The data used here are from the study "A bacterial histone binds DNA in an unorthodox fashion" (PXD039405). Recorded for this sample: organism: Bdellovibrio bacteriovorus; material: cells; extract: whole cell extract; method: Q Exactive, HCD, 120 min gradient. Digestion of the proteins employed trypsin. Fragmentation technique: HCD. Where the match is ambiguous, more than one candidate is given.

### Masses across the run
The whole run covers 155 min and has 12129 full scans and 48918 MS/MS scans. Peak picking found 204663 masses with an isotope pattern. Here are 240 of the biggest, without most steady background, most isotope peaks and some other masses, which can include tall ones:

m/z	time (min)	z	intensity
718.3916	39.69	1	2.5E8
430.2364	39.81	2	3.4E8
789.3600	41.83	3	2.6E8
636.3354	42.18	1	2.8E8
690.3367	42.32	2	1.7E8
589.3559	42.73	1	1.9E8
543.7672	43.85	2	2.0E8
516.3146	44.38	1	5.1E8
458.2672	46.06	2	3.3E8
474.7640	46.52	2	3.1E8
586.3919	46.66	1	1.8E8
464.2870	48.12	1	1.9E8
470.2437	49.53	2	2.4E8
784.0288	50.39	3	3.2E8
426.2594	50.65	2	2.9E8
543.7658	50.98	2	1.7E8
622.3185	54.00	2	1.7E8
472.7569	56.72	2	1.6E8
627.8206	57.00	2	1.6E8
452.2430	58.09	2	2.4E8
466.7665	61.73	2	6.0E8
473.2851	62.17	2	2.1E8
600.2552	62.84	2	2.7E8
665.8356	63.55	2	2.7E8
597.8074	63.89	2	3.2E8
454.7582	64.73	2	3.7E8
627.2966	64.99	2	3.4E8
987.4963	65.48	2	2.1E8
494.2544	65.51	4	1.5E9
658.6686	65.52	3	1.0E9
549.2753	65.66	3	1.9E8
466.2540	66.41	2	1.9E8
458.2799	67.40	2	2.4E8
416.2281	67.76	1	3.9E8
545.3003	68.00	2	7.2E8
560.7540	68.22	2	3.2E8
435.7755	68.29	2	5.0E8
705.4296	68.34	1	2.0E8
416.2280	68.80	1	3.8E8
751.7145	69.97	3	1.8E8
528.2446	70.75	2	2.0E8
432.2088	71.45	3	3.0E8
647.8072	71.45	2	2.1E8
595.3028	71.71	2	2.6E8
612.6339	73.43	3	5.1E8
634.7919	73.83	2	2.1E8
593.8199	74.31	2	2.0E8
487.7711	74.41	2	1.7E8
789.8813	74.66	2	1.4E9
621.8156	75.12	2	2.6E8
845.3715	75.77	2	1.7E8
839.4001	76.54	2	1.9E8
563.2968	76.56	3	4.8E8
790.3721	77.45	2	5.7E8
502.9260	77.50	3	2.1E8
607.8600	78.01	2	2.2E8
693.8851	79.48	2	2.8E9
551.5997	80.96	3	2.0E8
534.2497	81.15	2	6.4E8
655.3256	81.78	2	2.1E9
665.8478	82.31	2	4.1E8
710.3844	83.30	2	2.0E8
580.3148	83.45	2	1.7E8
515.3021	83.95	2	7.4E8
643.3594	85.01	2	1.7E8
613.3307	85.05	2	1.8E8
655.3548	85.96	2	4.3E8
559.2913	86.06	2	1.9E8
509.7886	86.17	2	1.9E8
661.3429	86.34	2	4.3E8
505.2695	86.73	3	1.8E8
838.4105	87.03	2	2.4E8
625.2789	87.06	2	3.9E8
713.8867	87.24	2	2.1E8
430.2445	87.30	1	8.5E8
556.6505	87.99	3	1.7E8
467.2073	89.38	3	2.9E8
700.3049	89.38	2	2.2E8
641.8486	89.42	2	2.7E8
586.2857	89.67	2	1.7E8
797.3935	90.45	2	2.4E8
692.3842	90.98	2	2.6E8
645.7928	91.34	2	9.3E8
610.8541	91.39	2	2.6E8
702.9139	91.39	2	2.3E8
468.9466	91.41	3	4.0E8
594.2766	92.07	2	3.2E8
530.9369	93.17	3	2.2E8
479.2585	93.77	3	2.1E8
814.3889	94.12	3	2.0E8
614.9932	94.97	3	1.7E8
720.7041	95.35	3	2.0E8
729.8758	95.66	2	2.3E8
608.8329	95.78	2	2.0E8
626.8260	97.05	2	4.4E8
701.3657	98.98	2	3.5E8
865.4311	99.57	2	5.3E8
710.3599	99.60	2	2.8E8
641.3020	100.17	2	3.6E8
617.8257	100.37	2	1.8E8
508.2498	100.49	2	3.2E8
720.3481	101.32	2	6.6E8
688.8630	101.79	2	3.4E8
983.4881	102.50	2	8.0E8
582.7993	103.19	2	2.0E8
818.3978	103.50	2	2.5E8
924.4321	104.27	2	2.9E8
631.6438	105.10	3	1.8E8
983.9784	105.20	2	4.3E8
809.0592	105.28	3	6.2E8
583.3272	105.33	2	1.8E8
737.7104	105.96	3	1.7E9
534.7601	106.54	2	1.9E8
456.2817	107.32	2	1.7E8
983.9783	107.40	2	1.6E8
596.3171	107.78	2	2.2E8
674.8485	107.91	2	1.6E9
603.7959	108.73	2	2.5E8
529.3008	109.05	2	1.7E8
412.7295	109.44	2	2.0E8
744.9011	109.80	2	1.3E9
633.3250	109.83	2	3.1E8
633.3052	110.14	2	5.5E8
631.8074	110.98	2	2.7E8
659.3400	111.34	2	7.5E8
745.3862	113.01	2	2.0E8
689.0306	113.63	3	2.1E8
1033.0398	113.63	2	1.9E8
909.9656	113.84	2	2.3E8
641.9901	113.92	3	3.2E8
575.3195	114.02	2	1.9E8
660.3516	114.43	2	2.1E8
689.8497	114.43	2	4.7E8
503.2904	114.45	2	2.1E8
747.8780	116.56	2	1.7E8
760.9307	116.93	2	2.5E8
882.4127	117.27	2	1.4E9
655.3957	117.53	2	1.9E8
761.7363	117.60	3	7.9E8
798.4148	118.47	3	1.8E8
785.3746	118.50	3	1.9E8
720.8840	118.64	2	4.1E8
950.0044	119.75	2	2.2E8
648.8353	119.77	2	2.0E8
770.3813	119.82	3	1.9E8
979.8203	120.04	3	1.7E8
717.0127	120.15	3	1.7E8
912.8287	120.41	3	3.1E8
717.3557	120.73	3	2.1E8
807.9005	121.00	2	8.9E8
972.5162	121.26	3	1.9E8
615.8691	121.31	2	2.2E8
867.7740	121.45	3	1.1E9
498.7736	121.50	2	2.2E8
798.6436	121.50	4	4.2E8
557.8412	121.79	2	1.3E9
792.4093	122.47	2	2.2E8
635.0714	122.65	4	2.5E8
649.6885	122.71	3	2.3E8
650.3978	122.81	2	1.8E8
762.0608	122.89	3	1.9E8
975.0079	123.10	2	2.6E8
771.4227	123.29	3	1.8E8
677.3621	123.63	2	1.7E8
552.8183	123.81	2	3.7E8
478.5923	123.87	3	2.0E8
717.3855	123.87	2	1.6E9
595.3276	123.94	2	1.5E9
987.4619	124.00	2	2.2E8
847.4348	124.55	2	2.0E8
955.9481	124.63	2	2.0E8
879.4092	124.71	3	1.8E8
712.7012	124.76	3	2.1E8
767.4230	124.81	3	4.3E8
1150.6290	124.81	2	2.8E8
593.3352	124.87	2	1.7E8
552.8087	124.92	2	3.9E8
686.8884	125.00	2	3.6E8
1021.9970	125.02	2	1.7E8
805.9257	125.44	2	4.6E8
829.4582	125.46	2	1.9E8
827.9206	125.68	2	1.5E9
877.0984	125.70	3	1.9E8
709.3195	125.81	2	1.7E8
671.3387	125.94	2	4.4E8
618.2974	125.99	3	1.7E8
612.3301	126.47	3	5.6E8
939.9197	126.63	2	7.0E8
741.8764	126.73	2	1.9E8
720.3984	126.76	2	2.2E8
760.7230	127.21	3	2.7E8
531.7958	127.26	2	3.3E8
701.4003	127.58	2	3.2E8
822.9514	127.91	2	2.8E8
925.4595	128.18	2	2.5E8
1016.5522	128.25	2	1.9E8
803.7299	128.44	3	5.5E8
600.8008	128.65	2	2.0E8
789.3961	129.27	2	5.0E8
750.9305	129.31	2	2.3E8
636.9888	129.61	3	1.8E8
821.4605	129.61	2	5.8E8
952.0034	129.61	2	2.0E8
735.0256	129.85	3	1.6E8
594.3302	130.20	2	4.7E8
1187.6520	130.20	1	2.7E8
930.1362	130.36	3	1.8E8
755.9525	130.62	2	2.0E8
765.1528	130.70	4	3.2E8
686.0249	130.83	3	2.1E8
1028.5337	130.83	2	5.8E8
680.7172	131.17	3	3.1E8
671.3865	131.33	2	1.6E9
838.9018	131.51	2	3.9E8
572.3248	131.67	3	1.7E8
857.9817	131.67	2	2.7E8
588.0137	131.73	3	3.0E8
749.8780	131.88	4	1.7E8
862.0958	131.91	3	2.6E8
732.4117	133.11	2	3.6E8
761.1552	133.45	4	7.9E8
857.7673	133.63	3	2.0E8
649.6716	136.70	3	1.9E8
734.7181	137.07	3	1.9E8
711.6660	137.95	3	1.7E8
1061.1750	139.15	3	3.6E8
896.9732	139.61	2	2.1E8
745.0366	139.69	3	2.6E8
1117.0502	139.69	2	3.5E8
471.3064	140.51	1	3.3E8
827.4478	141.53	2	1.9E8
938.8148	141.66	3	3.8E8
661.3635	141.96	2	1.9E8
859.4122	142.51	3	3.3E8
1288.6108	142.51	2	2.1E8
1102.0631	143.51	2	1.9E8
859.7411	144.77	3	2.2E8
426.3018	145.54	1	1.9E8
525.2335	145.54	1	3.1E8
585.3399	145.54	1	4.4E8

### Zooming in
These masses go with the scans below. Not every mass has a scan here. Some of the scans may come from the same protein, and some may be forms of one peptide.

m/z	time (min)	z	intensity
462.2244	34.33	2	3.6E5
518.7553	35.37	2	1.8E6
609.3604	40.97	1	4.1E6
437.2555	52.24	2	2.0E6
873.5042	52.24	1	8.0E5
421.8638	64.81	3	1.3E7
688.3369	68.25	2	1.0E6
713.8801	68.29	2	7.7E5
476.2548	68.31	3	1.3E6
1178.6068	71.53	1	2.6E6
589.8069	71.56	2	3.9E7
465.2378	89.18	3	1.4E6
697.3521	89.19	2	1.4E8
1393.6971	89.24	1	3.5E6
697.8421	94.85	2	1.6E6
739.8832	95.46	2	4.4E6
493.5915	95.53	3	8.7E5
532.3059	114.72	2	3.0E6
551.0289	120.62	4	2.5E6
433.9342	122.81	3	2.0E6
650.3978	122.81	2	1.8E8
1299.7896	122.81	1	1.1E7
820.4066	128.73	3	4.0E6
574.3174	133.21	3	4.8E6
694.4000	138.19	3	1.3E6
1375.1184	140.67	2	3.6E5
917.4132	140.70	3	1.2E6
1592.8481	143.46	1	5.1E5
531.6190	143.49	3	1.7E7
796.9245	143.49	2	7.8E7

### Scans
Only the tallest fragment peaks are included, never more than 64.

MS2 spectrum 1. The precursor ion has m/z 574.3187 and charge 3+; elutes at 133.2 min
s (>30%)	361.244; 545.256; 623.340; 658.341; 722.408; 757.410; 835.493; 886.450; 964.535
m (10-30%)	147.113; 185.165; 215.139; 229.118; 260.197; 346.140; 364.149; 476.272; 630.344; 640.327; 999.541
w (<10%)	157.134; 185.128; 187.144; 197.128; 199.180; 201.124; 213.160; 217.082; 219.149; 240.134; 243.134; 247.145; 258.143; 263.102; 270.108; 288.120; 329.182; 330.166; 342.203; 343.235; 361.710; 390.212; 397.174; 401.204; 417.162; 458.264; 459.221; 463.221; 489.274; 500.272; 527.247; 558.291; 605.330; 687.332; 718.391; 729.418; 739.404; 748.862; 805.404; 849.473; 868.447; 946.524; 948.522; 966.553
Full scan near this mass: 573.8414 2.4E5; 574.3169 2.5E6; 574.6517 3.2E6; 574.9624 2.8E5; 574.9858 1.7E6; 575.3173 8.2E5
Annotated peaks: y1 147.113, y2 260.197, y3 361.244, y4 476.272, y5 623.340, y6 722.408, y6++ 361.710, y7 835.493, y8 964.535, b2 258.143, b3 329.182, b5 545.256, b6 658.341, b7 757.410, b8 886.450, b9 999.541, b9++ 500.272, y3-H2O 343.235, y4-H2O 458.264, y5-H2O 605.330, y8-H2O 946.524, b2-H2O 240.134, b5-H2O 527.247, b6-H2O 640.327, b7-H2O 739.404, b8-H2O 868.447, a6 630.344, a7 729.418, internal LV-CO 185.165, internal TL-CO 187.144, internal TL-H2O 197.128, internal VE-CO 201.124, internal LV 213.160, internal TL 215.139, internal SE 217.082, internal VF-CO 219.149, internal VE 229.118, internal EL 243.134, internal VF 247.145, internal FD 263.102, internal EAS-H2O 270.108, internal EAS 288.120, internal SEL 330.166, internal ELV 342.203, internal FDT-H2O 346.140, internal FDT 364.149, internal ASEL 401.204, internal EASE 417.162, internal VFDT 463.221, internal ELVF 489.274
Possible peptides:
* KEASELVELVFDTLK - 99%
From: Integration host factor subunit alpha (ihfA, Q6MMJ0)

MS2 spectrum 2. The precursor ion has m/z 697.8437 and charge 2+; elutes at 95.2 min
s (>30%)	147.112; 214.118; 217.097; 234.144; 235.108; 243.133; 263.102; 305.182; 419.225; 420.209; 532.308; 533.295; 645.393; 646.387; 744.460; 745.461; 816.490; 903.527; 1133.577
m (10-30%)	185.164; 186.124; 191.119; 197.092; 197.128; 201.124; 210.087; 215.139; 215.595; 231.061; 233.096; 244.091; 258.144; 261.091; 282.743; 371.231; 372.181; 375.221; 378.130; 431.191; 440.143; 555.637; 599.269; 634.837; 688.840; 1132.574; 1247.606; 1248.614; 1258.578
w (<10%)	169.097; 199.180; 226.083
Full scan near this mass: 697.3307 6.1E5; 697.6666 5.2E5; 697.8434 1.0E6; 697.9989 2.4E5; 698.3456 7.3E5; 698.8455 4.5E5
Annotated peaks: y1 147.112, y2 234.144, y3 305.182, y4 420.209, y5 533.295, y6 646.387, y8 816.490, y9 903.527, y11 1132.574, y12 1247.606, b2 263.102, b3 378.130, a2 235.108, precursor-H2O++ 688.840, internal DD 231.061, internal SAV 258.144, internal SAVL 371.231
Possible peptides:
* FDDNSAVLIN(deam)ASK - 50%
* FDDN(deam)SAVLINASK - 15%
* something unlisted - 35%
The site of the modification is ambiguous.
From: Large ribosomal subunit protein uL14 (rplN, Q6MJ24), if the peptide is right

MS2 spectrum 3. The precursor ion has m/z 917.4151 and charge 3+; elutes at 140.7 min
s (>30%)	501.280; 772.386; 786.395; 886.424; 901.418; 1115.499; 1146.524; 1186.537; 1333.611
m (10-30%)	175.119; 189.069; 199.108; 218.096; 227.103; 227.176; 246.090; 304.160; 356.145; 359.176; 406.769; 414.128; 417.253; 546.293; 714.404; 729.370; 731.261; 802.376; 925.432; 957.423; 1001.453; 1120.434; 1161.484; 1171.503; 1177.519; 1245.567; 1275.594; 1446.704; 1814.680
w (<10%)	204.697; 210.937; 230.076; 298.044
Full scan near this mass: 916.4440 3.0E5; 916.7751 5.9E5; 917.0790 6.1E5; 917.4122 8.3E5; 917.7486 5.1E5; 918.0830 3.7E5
Annotated peaks: y1 175.119, y2 304.160, y3 417.253, y4 546.293, y6 772.386, y7 886.424, y8 1001.453, y9 1115.499, y10 1186.537, y11 1333.611, y12 1446.704, b2 189.069, internal PEE 356.145, internal PEEEMD 731.261
Possible peptides:
* GMSPEEEMDLLALFANDNPEELER at M+1 - 99%
From: FliG protein (fliG, Q6MIY0)

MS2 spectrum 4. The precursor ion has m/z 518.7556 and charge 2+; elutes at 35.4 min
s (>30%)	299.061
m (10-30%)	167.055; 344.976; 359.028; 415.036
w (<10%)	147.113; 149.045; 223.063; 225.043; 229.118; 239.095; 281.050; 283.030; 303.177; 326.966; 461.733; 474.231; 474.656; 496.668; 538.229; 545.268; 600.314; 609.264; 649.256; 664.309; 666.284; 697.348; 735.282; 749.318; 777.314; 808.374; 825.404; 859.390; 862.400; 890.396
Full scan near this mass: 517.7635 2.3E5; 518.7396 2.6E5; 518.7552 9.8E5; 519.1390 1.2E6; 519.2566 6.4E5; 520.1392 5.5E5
Annotated peaks: y1 147.113, y6 697.348, y7 825.404, y8++ 461.733, b6 649.256, b7 777.314, b8 890.396, y7-NH3 808.374, a7 749.318, a8 862.400
Possible peptides:
* NPQTGEQIK + a sodium ion in place of a proton (+21.982 Da) (site open) - 40%
* something unlisted - 60%
From: Integration host factor subunit alpha (ihfA, Q6MMJ0), if the peptide is right

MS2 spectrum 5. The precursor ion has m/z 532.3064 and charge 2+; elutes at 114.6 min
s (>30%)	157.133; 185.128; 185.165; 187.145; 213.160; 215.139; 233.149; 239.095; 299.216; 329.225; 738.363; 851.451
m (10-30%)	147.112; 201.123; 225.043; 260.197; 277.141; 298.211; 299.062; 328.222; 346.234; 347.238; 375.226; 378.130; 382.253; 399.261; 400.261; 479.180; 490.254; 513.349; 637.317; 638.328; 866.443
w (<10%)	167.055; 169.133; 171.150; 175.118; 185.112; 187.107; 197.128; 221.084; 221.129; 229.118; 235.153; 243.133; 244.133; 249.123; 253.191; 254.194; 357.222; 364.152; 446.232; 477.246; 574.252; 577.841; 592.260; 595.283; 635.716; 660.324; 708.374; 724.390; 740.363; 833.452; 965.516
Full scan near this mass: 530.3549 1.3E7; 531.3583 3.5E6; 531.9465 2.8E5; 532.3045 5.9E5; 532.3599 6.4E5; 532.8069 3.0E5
Annotated peaks: y1 147.112, y2 260.197, y3 375.226, y4 490.254, y5 637.317, y6 738.363, y7 851.451, b2 213.160, y7-H2O 833.452, a2 185.165, internal ILT 328.222, internal TFD 364.152, internal FDD 378.130, internal TFDD 479.180
Possible peptides:
* VILTFDDLK - 99%
From: FliG protein (fliG, Q6MIY0)

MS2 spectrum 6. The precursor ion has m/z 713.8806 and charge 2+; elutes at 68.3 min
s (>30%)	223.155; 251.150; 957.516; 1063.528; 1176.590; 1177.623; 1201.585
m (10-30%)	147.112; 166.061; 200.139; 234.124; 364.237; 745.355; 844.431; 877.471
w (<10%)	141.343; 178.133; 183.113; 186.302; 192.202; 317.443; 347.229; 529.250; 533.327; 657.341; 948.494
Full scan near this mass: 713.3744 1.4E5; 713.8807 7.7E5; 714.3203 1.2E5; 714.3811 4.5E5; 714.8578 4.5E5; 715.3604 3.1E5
Annotated peaks: y1 147.112, y3 347.229, y5 533.327, y9 877.471, y10 948.494, y11 1063.528, y12 1176.590, y13++ 657.341, b2 251.150, b3 364.237, a2 223.155
Possible peptides:
* LHLDATAGDSVTVK - 99%
From: FliG protein (fliG, Q6MIY0)

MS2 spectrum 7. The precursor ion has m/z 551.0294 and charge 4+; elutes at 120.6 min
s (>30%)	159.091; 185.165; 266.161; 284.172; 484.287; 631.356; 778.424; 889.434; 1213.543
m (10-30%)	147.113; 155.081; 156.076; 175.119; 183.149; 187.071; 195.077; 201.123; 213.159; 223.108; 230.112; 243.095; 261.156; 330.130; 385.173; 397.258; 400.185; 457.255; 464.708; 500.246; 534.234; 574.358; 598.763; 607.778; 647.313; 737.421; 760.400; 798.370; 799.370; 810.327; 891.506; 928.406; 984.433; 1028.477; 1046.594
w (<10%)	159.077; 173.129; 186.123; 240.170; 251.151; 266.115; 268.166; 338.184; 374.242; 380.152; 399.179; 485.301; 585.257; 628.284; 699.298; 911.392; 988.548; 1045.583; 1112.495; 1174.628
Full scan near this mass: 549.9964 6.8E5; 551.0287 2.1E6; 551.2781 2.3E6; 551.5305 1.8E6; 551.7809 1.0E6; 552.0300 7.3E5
Annotated peaks: y1 147.113, y2 284.172, y3 397.258, y4 484.287, y5 631.356, y6 778.424, y7 891.506, y8 988.548, y9 1045.583, y10 1174.628, b2 230.112, b5 628.284, b7 928.406, b7++ 464.708, b10 1213.543, y2-H2O 266.161, b7-NH3 911.392, b10-NH3++ 598.763, internal GP 155.081, internal EG-CO 159.077, internal SL-CO 173.129, internal EG 187.071, internal SL 201.123, internal LH 251.151, internal GPL 268.166, internal SLH 338.184, internal NFH 399.179, internal NVEG 400.185, internal NFHW 585.257, immonium W 159.091
Possible peptides:
* TQNFHWNVEGPLFFSLHK - 99%
From: Putative DNA protection during starvation or oxydative stress transcription regulator protein (dps, Q6MJZ6)

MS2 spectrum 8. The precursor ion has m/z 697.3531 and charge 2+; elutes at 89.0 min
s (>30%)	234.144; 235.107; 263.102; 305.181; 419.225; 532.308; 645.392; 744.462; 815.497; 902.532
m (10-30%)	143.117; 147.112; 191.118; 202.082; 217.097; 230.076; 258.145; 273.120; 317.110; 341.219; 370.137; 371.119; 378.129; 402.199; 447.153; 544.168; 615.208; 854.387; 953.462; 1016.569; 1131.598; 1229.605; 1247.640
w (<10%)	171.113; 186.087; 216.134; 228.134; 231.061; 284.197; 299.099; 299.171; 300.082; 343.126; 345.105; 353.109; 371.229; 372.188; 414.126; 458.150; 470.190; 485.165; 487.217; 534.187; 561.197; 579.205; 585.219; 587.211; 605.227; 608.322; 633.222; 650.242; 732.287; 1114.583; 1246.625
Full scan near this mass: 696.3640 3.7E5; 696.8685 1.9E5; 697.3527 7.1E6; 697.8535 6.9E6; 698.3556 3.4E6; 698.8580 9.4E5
Annotated peaks: y1 147.112, y2 234.144, y3 305.181, y4 419.225, y5 532.308, y6 645.392, y7 744.462, y8 815.497, y9 902.532, y10 1016.569, y11 1131.598, y12 1246.625, b2 263.102, b3 378.129, b5 579.205, b6 650.242, y2-H2O 216.134, y4-NH3 402.199, y12-NH3 1229.605, b5-H2O 561.197, b7-NH3 732.287, a2 235.107, internal AV-CO 143.117, internal AV 171.113, internal NA 186.087, internal NS 202.082, internal IN 228.134, internal DN 230.076, internal DD 231.061, internal SAV 258.145, internal NSA 273.120, internal AVL 284.197, internal DNS-H2O 299.099, internal INA 299.171, internal DNS 317.110, internal LIN 341.219, internal DDN 345.105, internal SAVL 371.229, internal NSAV 372.188
Possible peptides:
* FDDNSAVLINASK - 99%
From: Large ribosomal subunit protein uL14 (rplN, Q6MJ24)

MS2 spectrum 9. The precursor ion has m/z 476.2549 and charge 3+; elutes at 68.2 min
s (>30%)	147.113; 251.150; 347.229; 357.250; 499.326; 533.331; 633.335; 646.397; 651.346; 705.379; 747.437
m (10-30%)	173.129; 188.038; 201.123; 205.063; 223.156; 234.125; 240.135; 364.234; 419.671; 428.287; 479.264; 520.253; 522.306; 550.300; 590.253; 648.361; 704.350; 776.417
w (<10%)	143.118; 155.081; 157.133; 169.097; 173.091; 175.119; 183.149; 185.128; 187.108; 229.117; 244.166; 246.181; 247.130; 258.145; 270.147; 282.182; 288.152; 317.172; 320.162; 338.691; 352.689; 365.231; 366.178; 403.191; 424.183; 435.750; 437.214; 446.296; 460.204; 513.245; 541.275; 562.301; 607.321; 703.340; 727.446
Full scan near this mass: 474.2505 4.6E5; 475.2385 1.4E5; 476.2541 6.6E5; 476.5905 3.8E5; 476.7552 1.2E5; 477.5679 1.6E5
Same neutral mass as scan 6, at another charge and at about the same time. The peaks in common include scan 6's b2, b3, y1, y3 and y5.
Annotated peaks: y1 147.113, y2 246.181, y3 347.229, y4 446.296, y5 533.331, y6 648.361, y7 705.379, y8 776.417, b2 251.150, b3 364.234, b4 479.264, b4++ 240.135, b5 550.300, b6 651.346, y4-H2O 428.287, b6-H2O 633.335, b6-H2O++ 317.172, b7-H2O++ 352.689, a2 223.156, a5 522.306, internal AT-H2O 155.081, internal SV-H2O 169.097, internal AT 173.091, internal VT-CO 173.129, internal SV 187.108, internal VT 201.123, internal LD 229.117, internal HLD 366.178, internal HLDA 437.214
Possible peptides:
* LHLDATAGDSVTVK - 99%
From: FliG protein (fliG, Q6MIY0)

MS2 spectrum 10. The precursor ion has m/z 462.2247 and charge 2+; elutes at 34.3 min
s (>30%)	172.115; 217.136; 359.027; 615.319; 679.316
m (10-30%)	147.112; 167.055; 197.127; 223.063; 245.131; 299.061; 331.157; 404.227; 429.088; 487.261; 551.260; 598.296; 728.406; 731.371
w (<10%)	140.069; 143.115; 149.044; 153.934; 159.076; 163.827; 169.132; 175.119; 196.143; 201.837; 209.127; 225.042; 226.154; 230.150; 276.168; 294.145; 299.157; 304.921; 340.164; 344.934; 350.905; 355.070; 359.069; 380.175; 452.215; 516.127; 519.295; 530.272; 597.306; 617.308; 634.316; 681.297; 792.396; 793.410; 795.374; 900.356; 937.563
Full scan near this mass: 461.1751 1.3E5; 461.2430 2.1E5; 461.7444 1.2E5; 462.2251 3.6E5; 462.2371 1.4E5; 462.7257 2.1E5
Annotated peaks: y1 175.119, y2 276.168, y3 404.227, y4 551.260, y5 679.316, y5++ 340.164, y6 792.396, b2 245.131, y4-CH4SO 487.261, y5-CH4SO 615.319, y5-H2O++ 331.157, y6-CH4SO 728.406, a2 217.136
Possible peptides:
* MIQM(ox)QTR - 99%
From: Large ribosomal subunit protein uL14 (rplN, Q6MJ24)

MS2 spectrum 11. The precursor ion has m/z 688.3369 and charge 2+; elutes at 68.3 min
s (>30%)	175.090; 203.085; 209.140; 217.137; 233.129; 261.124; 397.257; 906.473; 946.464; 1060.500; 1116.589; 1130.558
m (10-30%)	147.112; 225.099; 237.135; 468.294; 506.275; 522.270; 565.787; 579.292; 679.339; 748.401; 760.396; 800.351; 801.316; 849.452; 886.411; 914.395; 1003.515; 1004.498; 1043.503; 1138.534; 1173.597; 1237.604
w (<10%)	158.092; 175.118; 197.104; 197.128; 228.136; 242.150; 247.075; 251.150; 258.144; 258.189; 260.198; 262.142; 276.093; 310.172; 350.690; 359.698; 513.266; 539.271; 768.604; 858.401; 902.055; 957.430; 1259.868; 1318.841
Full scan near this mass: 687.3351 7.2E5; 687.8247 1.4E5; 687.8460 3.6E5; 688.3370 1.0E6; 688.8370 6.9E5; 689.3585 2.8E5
Annotated peaks: y1 147.112, y2 260.198, y3 397.257, y4 468.294, y6 760.396, y8 946.464, y9 1060.500, y10 1173.597, b2 203.085, a2 175.090, precursor-H2O++ 679.339
Possible peptides:
* AMLNGEEYAHLK - 99%
From: Integration host factor subunit alpha (ihfA, Q6MMJ0)

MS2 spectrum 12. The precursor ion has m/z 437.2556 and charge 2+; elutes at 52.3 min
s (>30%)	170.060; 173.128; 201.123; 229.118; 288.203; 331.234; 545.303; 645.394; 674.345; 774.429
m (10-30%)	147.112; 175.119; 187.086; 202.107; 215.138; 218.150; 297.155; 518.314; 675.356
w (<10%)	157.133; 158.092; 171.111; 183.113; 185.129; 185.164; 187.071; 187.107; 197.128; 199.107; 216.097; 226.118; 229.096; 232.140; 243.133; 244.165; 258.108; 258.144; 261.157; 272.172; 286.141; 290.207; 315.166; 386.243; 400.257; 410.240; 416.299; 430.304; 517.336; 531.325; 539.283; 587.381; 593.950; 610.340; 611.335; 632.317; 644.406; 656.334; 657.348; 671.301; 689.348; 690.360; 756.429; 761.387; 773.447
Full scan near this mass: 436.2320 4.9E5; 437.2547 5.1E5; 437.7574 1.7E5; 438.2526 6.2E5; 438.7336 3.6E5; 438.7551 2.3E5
Annotated peaks: y1 147.112, y2 218.150, y3 331.234, y4 430.304, y5 517.336, y7 645.394, y8 774.429, b2 229.118, b3 286.141, y8-H2O 756.429, a2 201.123, a3 258.144, internal GAS 216.097, internal EGA 258.108, internal GASV 315.166
Possible peptides:
* VEGASVLAK - 99%
From: FliG protein (fliG, Q6MIY0)

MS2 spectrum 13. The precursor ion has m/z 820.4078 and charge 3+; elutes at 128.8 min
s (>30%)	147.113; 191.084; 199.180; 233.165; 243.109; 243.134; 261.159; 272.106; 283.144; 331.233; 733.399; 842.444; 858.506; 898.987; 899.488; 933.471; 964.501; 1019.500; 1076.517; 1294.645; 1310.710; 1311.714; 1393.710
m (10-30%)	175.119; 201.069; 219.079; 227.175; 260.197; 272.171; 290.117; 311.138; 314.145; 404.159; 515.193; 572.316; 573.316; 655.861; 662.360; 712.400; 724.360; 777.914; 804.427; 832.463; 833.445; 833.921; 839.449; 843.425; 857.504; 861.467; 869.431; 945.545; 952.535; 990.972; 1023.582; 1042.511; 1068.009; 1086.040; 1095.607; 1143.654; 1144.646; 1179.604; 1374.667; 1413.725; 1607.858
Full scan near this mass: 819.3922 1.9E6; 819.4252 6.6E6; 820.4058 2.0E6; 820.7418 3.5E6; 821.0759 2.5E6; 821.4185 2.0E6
Annotated peaks: y1 147.113, y2 260.197, y3 331.233, y10 1095.607, y12 1310.710, y12++ 655.861, y13++ 712.400, y14++ 777.914, y15++ 842.444, y16++ 898.987, y17++ 964.501, b2 219.079, b3 290.117, b4 404.159, y15-H2O++ 833.445, y15-NH3++ 833.921, b2-H2O 201.069, b3-H2O 272.106, b5-NH3 515.193, a2 191.084, internal ANQ 314.145, y16++ iso1 899.488, y12 iso1 1311.714
Possible peptides:
* MSANQMIEMLSQDHTNLAIALK - 99%
From: Putative DNA protection during starvation or oxydative stress transcription regulator protein (dps, Q6MJZ6)

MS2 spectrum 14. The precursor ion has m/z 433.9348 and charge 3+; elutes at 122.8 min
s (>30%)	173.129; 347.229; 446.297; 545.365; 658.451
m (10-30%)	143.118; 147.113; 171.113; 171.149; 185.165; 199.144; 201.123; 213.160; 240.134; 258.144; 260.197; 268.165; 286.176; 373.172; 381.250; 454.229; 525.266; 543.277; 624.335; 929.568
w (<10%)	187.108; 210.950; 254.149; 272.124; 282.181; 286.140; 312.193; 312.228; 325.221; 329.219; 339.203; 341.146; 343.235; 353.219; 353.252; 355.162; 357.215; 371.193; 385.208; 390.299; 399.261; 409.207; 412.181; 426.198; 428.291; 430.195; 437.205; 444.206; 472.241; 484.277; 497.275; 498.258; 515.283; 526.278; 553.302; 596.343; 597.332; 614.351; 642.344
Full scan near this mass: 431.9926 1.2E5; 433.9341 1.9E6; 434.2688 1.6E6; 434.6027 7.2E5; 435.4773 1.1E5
Annotated peaks: y1 147.113, y2 260.197, y3 347.229, y4 446.297, y5 545.365, y6 658.451, y9 929.568, b2 171.113, b3 258.144, b6 543.277, b7 642.344, y3-H2O 329.219, y4-H2O 428.291, b3-H2O 240.134, b4-H2O 353.219, b6-H2O 525.266, b7-H2O 624.335, a2 143.118, a6 515.283, a7 614.351, internal VV-CO 171.149, internal SI-CO 173.129, internal VI-CO 185.165, internal VS 187.108, internal VV 199.144, internal SI 201.123, internal VI 213.160, internal VVS-H2O 268.165, internal GDV 272.124, internal IGD 286.140, internal VVS 286.176, internal VIV 312.228, internal SIGD 373.172, internal IGDV 385.208, internal IVVS 399.261
Possible peptides:
* VASIGDVIVVSIK - 99%
From: Large ribosomal subunit protein uL14 (rplN, Q6MJ24)

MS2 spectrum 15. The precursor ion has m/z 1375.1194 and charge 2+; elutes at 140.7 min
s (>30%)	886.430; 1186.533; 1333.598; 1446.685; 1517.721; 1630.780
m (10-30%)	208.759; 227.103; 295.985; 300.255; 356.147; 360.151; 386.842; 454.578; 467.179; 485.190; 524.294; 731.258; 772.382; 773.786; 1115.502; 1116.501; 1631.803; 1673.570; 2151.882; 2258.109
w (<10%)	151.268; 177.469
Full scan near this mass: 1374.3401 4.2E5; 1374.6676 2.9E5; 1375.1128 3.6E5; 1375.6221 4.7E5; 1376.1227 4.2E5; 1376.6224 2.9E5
Annotated peaks: y6 772.382, y7 886.430, y9 1115.502, y10 1186.533, y11 1333.598, y12 1446.685, y13 1517.721, internal PE 227.103, internal PEE 356.147, internal PEEE 485.190, internal PEEEMD 731.258, y9 iso1 1116.501
Possible peptides:
* GMSPEEEMDLLALFANDNPEELER - 90%
From: FliG protein (fliG, Q6MIY0)

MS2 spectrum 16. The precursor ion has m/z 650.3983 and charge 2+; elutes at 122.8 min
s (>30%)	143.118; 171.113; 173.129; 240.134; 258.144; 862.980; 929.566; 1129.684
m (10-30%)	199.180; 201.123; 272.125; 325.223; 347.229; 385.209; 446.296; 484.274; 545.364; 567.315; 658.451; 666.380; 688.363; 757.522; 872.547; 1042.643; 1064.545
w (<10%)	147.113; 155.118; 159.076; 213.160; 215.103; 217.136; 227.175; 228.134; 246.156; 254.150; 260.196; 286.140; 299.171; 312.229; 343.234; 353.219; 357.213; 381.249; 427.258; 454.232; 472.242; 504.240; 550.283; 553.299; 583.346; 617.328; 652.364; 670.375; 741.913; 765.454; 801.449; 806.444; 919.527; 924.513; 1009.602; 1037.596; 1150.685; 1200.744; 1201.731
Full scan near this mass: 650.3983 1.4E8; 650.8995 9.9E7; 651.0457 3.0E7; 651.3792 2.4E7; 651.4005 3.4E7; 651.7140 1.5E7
The same neutral mass as scan 14, in a different charge state and at about the same time. Shared peaks include that scan's b3, y1, y2, y3, y4, y5, y6 and y9.
Annotated peaks: y1 147.113, y2 260.196, y3 347.229, y4 446.296, y5 545.364, y6 658.451, y7 757.522, y8 872.547, y9 929.566, y10 1042.643, y11 1129.684, b2 171.113, b3 258.144, b3-H2O 240.134, b4-H2O 353.219, a2 143.118, internal AS 159.076, internal SI-CO 173.129, internal SI 201.123, internal VI 213.160, internal DV 215.103, internal GDV 272.125, internal IGD 286.140, internal VIV 312.229, internal IGDV 385.209, internal DVIV 427.258
Possible peptides:
* VASIGDVIVVSIK - 99%
From: Large ribosomal subunit protein uL14 (rplN, Q6MJ24)

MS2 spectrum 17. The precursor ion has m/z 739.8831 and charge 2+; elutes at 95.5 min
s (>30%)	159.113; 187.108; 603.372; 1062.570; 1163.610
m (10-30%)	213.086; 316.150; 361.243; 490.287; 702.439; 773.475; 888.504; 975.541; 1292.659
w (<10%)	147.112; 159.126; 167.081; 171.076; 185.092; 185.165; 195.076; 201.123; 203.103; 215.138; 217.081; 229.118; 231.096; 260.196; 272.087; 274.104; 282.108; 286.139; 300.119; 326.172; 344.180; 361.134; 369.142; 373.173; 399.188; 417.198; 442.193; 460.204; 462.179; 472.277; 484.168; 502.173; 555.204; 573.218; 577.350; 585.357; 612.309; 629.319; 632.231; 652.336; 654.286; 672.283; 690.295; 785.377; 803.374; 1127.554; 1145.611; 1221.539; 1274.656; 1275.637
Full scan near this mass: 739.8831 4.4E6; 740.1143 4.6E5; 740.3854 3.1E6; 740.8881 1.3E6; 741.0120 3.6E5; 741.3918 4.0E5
Annotated peaks: y1 147.112, y2 260.196, y3 361.243, y4 490.287, y5 603.372, y6 702.439, y7 773.475, y8 888.504, y9 975.541, y10 1062.570, y11 1163.610, y12 1292.659, b2 187.108, b3 316.150, b4 417.198, y4-H2O 472.277, y5-H2O 585.357, y11-H2O 1145.611, y12-H2O 1274.656, y12-NH3 1275.637, b4-H2O 399.188, a2 159.113, internal VE-CO 201.123, internal ET-CO 203.103, internal ET-H2O 213.086, internal TL 215.138, internal VE 229.118, internal ET 231.096, internal SDA 274.104, internal DAV 286.139, internal IET-H2O 326.172, internal IET 344.180, internal SSDA 361.134, internal SDAV 373.173
Possible peptides:
* SVETSSDAVIETLK - 99%
From: Putative DNA protection during starvation or oxydative stress transcription regulator protein (dps, Q6MJZ6)

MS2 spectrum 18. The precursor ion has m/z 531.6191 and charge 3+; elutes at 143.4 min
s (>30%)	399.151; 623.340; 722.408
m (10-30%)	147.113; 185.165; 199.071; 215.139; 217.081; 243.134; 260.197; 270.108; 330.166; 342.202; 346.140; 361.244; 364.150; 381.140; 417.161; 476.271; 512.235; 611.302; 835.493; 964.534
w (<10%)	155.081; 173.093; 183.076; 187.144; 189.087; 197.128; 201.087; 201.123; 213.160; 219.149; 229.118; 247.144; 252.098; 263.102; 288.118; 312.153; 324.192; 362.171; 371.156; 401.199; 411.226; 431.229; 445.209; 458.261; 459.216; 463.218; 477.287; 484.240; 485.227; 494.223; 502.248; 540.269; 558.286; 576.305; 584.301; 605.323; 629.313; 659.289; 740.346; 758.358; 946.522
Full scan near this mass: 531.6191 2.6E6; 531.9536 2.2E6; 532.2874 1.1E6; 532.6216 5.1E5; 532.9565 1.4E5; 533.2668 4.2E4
Relative to scan 1, this peptide measures about 128.10 Da lighter. Shared peaks include scan 1's y1, y2, y3, y4, y5, y6, y7 and y8. Shifted by that mass: that scan's b3 to 201.087 (b2 here), b5 to 417.161 (b4 here), b7 to 629.313 (b6 here), b8 to 758.358 (b7 here).
Annotated peaks: y1 147.113, y2 260.197, y3 361.244, y4 476.271, y5 623.340, y6 722.408, y7 835.493, y8 964.534, b2 201.087, b3 288.118, b4 417.161, b6 629.313, b7 758.358, y4-H2O 458.261, y5-H2O 605.323, y8-H2O 946.522, b2-H2O 183.076, b3-H2O 270.108, b4-H2O 399.151, b5-H2O 512.235, b6-H2O 611.302, b7-H2O 740.346, a2 173.093, internal LV-CO 185.165, internal TL-CO 187.144, internal SE-CO 189.087, internal TL-H2O 197.128, internal SE-H2O 199.071, internal VE-CO 201.123, internal LV 213.160, internal TL 215.139, internal SE 217.081, internal VF-CO 219.149, internal VE 229.118, internal EL 243.134, internal VF 247.144, internal FD 263.102, internal SEL-H2O 312.153, internal ELV-H2O 324.192, internal SEL 330.166, internal ELV 342.202, internal FDT-H2O 346.140, internal VFD 362.171, internal FDT 364.150, internal VFDT 463.218
Possible peptides:
* EASELVELVFDTLK - 99%
From: Integration host factor subunit alpha (ihfA, Q6MMJ0)

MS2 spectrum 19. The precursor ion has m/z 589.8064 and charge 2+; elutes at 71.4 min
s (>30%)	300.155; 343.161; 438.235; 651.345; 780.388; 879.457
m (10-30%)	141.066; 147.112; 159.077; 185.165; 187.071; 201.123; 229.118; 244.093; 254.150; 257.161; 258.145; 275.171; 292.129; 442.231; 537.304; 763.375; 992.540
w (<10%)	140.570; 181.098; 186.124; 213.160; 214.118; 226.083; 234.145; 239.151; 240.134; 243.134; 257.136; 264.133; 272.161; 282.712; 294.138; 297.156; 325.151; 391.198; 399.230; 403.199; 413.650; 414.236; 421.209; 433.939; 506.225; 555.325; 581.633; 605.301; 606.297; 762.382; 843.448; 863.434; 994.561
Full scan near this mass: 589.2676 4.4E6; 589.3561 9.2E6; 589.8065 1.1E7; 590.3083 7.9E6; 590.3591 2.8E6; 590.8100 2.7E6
Annotated peaks: y1 147.112, y2 275.171, y3 438.235, y4 537.304, y5 651.345, y6 780.388, y7 879.457, y8 992.540, b2 187.071, b3 300.155, y2-H2O 257.161, y2-NH3 258.145, y3-NH3 421.209, y6-H2O 762.382, a2 159.077, a3 272.161, internal IV-CO 185.165, internal NV-CO 186.124, internal DI-CO 201.123, internal IV 213.160, internal NV 214.118, internal EN-H2O 226.083, internal DI 229.118, internal EN 244.093, internal YQ-CO 264.133, internal YQ 292.129, internal VEN-H2O 325.151, internal VEN 343.161, internal VYQ 391.198, internal VENV 442.231, internal ENVY 506.225
Possible peptides:
* ADIVENVYQK - 99%
From: Integration host factor subunit alpha (ihfA, Q6MMJ0)

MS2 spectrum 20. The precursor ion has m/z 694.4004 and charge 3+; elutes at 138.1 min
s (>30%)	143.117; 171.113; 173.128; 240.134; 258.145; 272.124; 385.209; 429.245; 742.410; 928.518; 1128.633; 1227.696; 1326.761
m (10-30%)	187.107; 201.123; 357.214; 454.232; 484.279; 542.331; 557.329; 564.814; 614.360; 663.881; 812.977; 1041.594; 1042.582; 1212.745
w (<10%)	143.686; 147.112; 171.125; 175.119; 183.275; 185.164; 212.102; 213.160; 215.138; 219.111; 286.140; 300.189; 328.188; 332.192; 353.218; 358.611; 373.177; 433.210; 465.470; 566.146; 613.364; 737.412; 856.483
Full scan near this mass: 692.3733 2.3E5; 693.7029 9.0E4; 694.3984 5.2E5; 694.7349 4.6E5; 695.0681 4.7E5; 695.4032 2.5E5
Compared with scan 14, this peptide measures about 781.40 Da heavier. Recurring here: that scan's b2, b3 and y1. Moved by the same mass: scan 14's y2 to 1041.594 (y9 here), y3 to 1128.633 (y10 here), y4 to 1227.696 (y11 here), y5 to 1326.761 (y12 here).
Annotated peaks: y1 147.112, y3 332.192, y4 429.245, y5 542.331, y6 613.364, y7 742.410, y8 928.518, y9 1041.594, y10 1128.633, y10++ 564.814, y11 1227.696, y11++ 614.360, y12 1326.761, y12++ 663.881, b2 171.113, b3 258.145, y2-NH3 201.123, b3-H2O 240.134, b4-H2O 353.218, b8-H2O 737.412, a2 143.117, internal VI-CO 185.164, internal VS 187.107, internal PN 212.102, internal VI 213.160, internal GDV 272.124, internal IGD 286.140, internal IK(cm) 300.189, internal DVI 328.188, internal IGDV 385.209
Possible peptides:
* VASIGDVIVVSIK(cm)EALPNAK - 75%
* something unlisted - 25%
From: Large ribosomal subunit protein uL14 (rplN, Q6MJ24), if the peptide is right

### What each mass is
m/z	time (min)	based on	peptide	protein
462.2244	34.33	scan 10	MIQM(ox)QTR	rplN
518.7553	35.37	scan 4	NPQTGEQIK with a sodium ion in place of a proton (+21.982 Da) (unlocalised) (only a guess)	ihfA, if the peptide is right
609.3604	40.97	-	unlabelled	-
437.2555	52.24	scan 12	VEGASVLAK	fliG
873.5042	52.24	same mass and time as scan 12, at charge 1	VEGASVLAK	fliG
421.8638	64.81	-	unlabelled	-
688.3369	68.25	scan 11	AMLNGEEYAHLK	ihfA
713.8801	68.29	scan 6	LHLDATAGDSVTVK	fliG
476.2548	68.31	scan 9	LHLDATAGDSVTVK	fliG
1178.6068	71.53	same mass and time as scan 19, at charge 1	ADIVENVYQK	ihfA
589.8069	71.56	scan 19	ADIVENVYQK	ihfA
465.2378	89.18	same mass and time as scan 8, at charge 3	FDDNSAVLINASK	rplN
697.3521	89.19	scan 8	FDDNSAVLINASK	rplN
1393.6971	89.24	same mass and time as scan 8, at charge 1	FDDNSAVLINASK	rplN
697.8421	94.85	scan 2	FDDNSAVLIN(deam)ASK (only a guess)	rplN, if the peptide is right
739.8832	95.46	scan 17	SVETSSDAVIETLK	dps
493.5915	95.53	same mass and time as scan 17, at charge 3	SVETSSDAVIETLK	dps
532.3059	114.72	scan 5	VILTFDDLK	fliG
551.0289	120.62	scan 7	TQNFHWNVEGPLFFSLHK	dps
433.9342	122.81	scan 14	VASIGDVIVVSIK	rplN
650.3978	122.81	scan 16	VASIGDVIVVSIK	rplN
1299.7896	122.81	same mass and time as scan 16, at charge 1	VASIGDVIVVSIK	rplN
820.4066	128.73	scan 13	MSANQMIEMLSQDHTNLAIALK	dps
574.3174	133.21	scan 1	KEASELVELVFDTLK	ihfA
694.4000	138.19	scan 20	VASIGDVIVVSIK(cm)EALPNAK (uncertain)	rplN, if the peptide is right
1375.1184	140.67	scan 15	GMSPEEEMDLLALFANDNPEELER	fliG
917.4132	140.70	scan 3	GMSPEEEMDLLALFANDNPEELER at M+1	fliG
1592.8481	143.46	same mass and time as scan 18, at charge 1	EASELVELVFDTLK	ihfA
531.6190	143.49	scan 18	EASELVELVFDTLK	ihfA
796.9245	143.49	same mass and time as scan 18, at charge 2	EASELVELVFDTLK	ihfA

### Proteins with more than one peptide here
- Scans 1, 11, 18 and 19: 4 peptides of Integration host factor subunit alpha (ihfA, Q6MMJ0). These scans cover residues 4-13, 19-33 and 87-98 of its 110 residues. Scan 4 may belong here too.
- Scans 3, 5, 6, 9, 12 and 15: 4 peptides of FliG protein (fliG, Q6MIY0). These scans cover residues 129-142, 432-440, 444-467 and 471-479 of its 577 residues.
- Scans 7, 13 and 17: 3 peptides of Putative DNA protection during starvation or oxydative stress transcription regulator protein (dps, Q6MJZ6). These scans cover residues 20-33, 46-63 and 110-131 of its 168 residues.
- Scans 8, 10, 14 and 16: 3 peptides of Large ribosomal subunit protein uL14 (rplN, Q6MJ24). These scans cover residues 1-7, 32-44 and 79-91 of its 122 residues. Scans 2 and 20 may belong here too.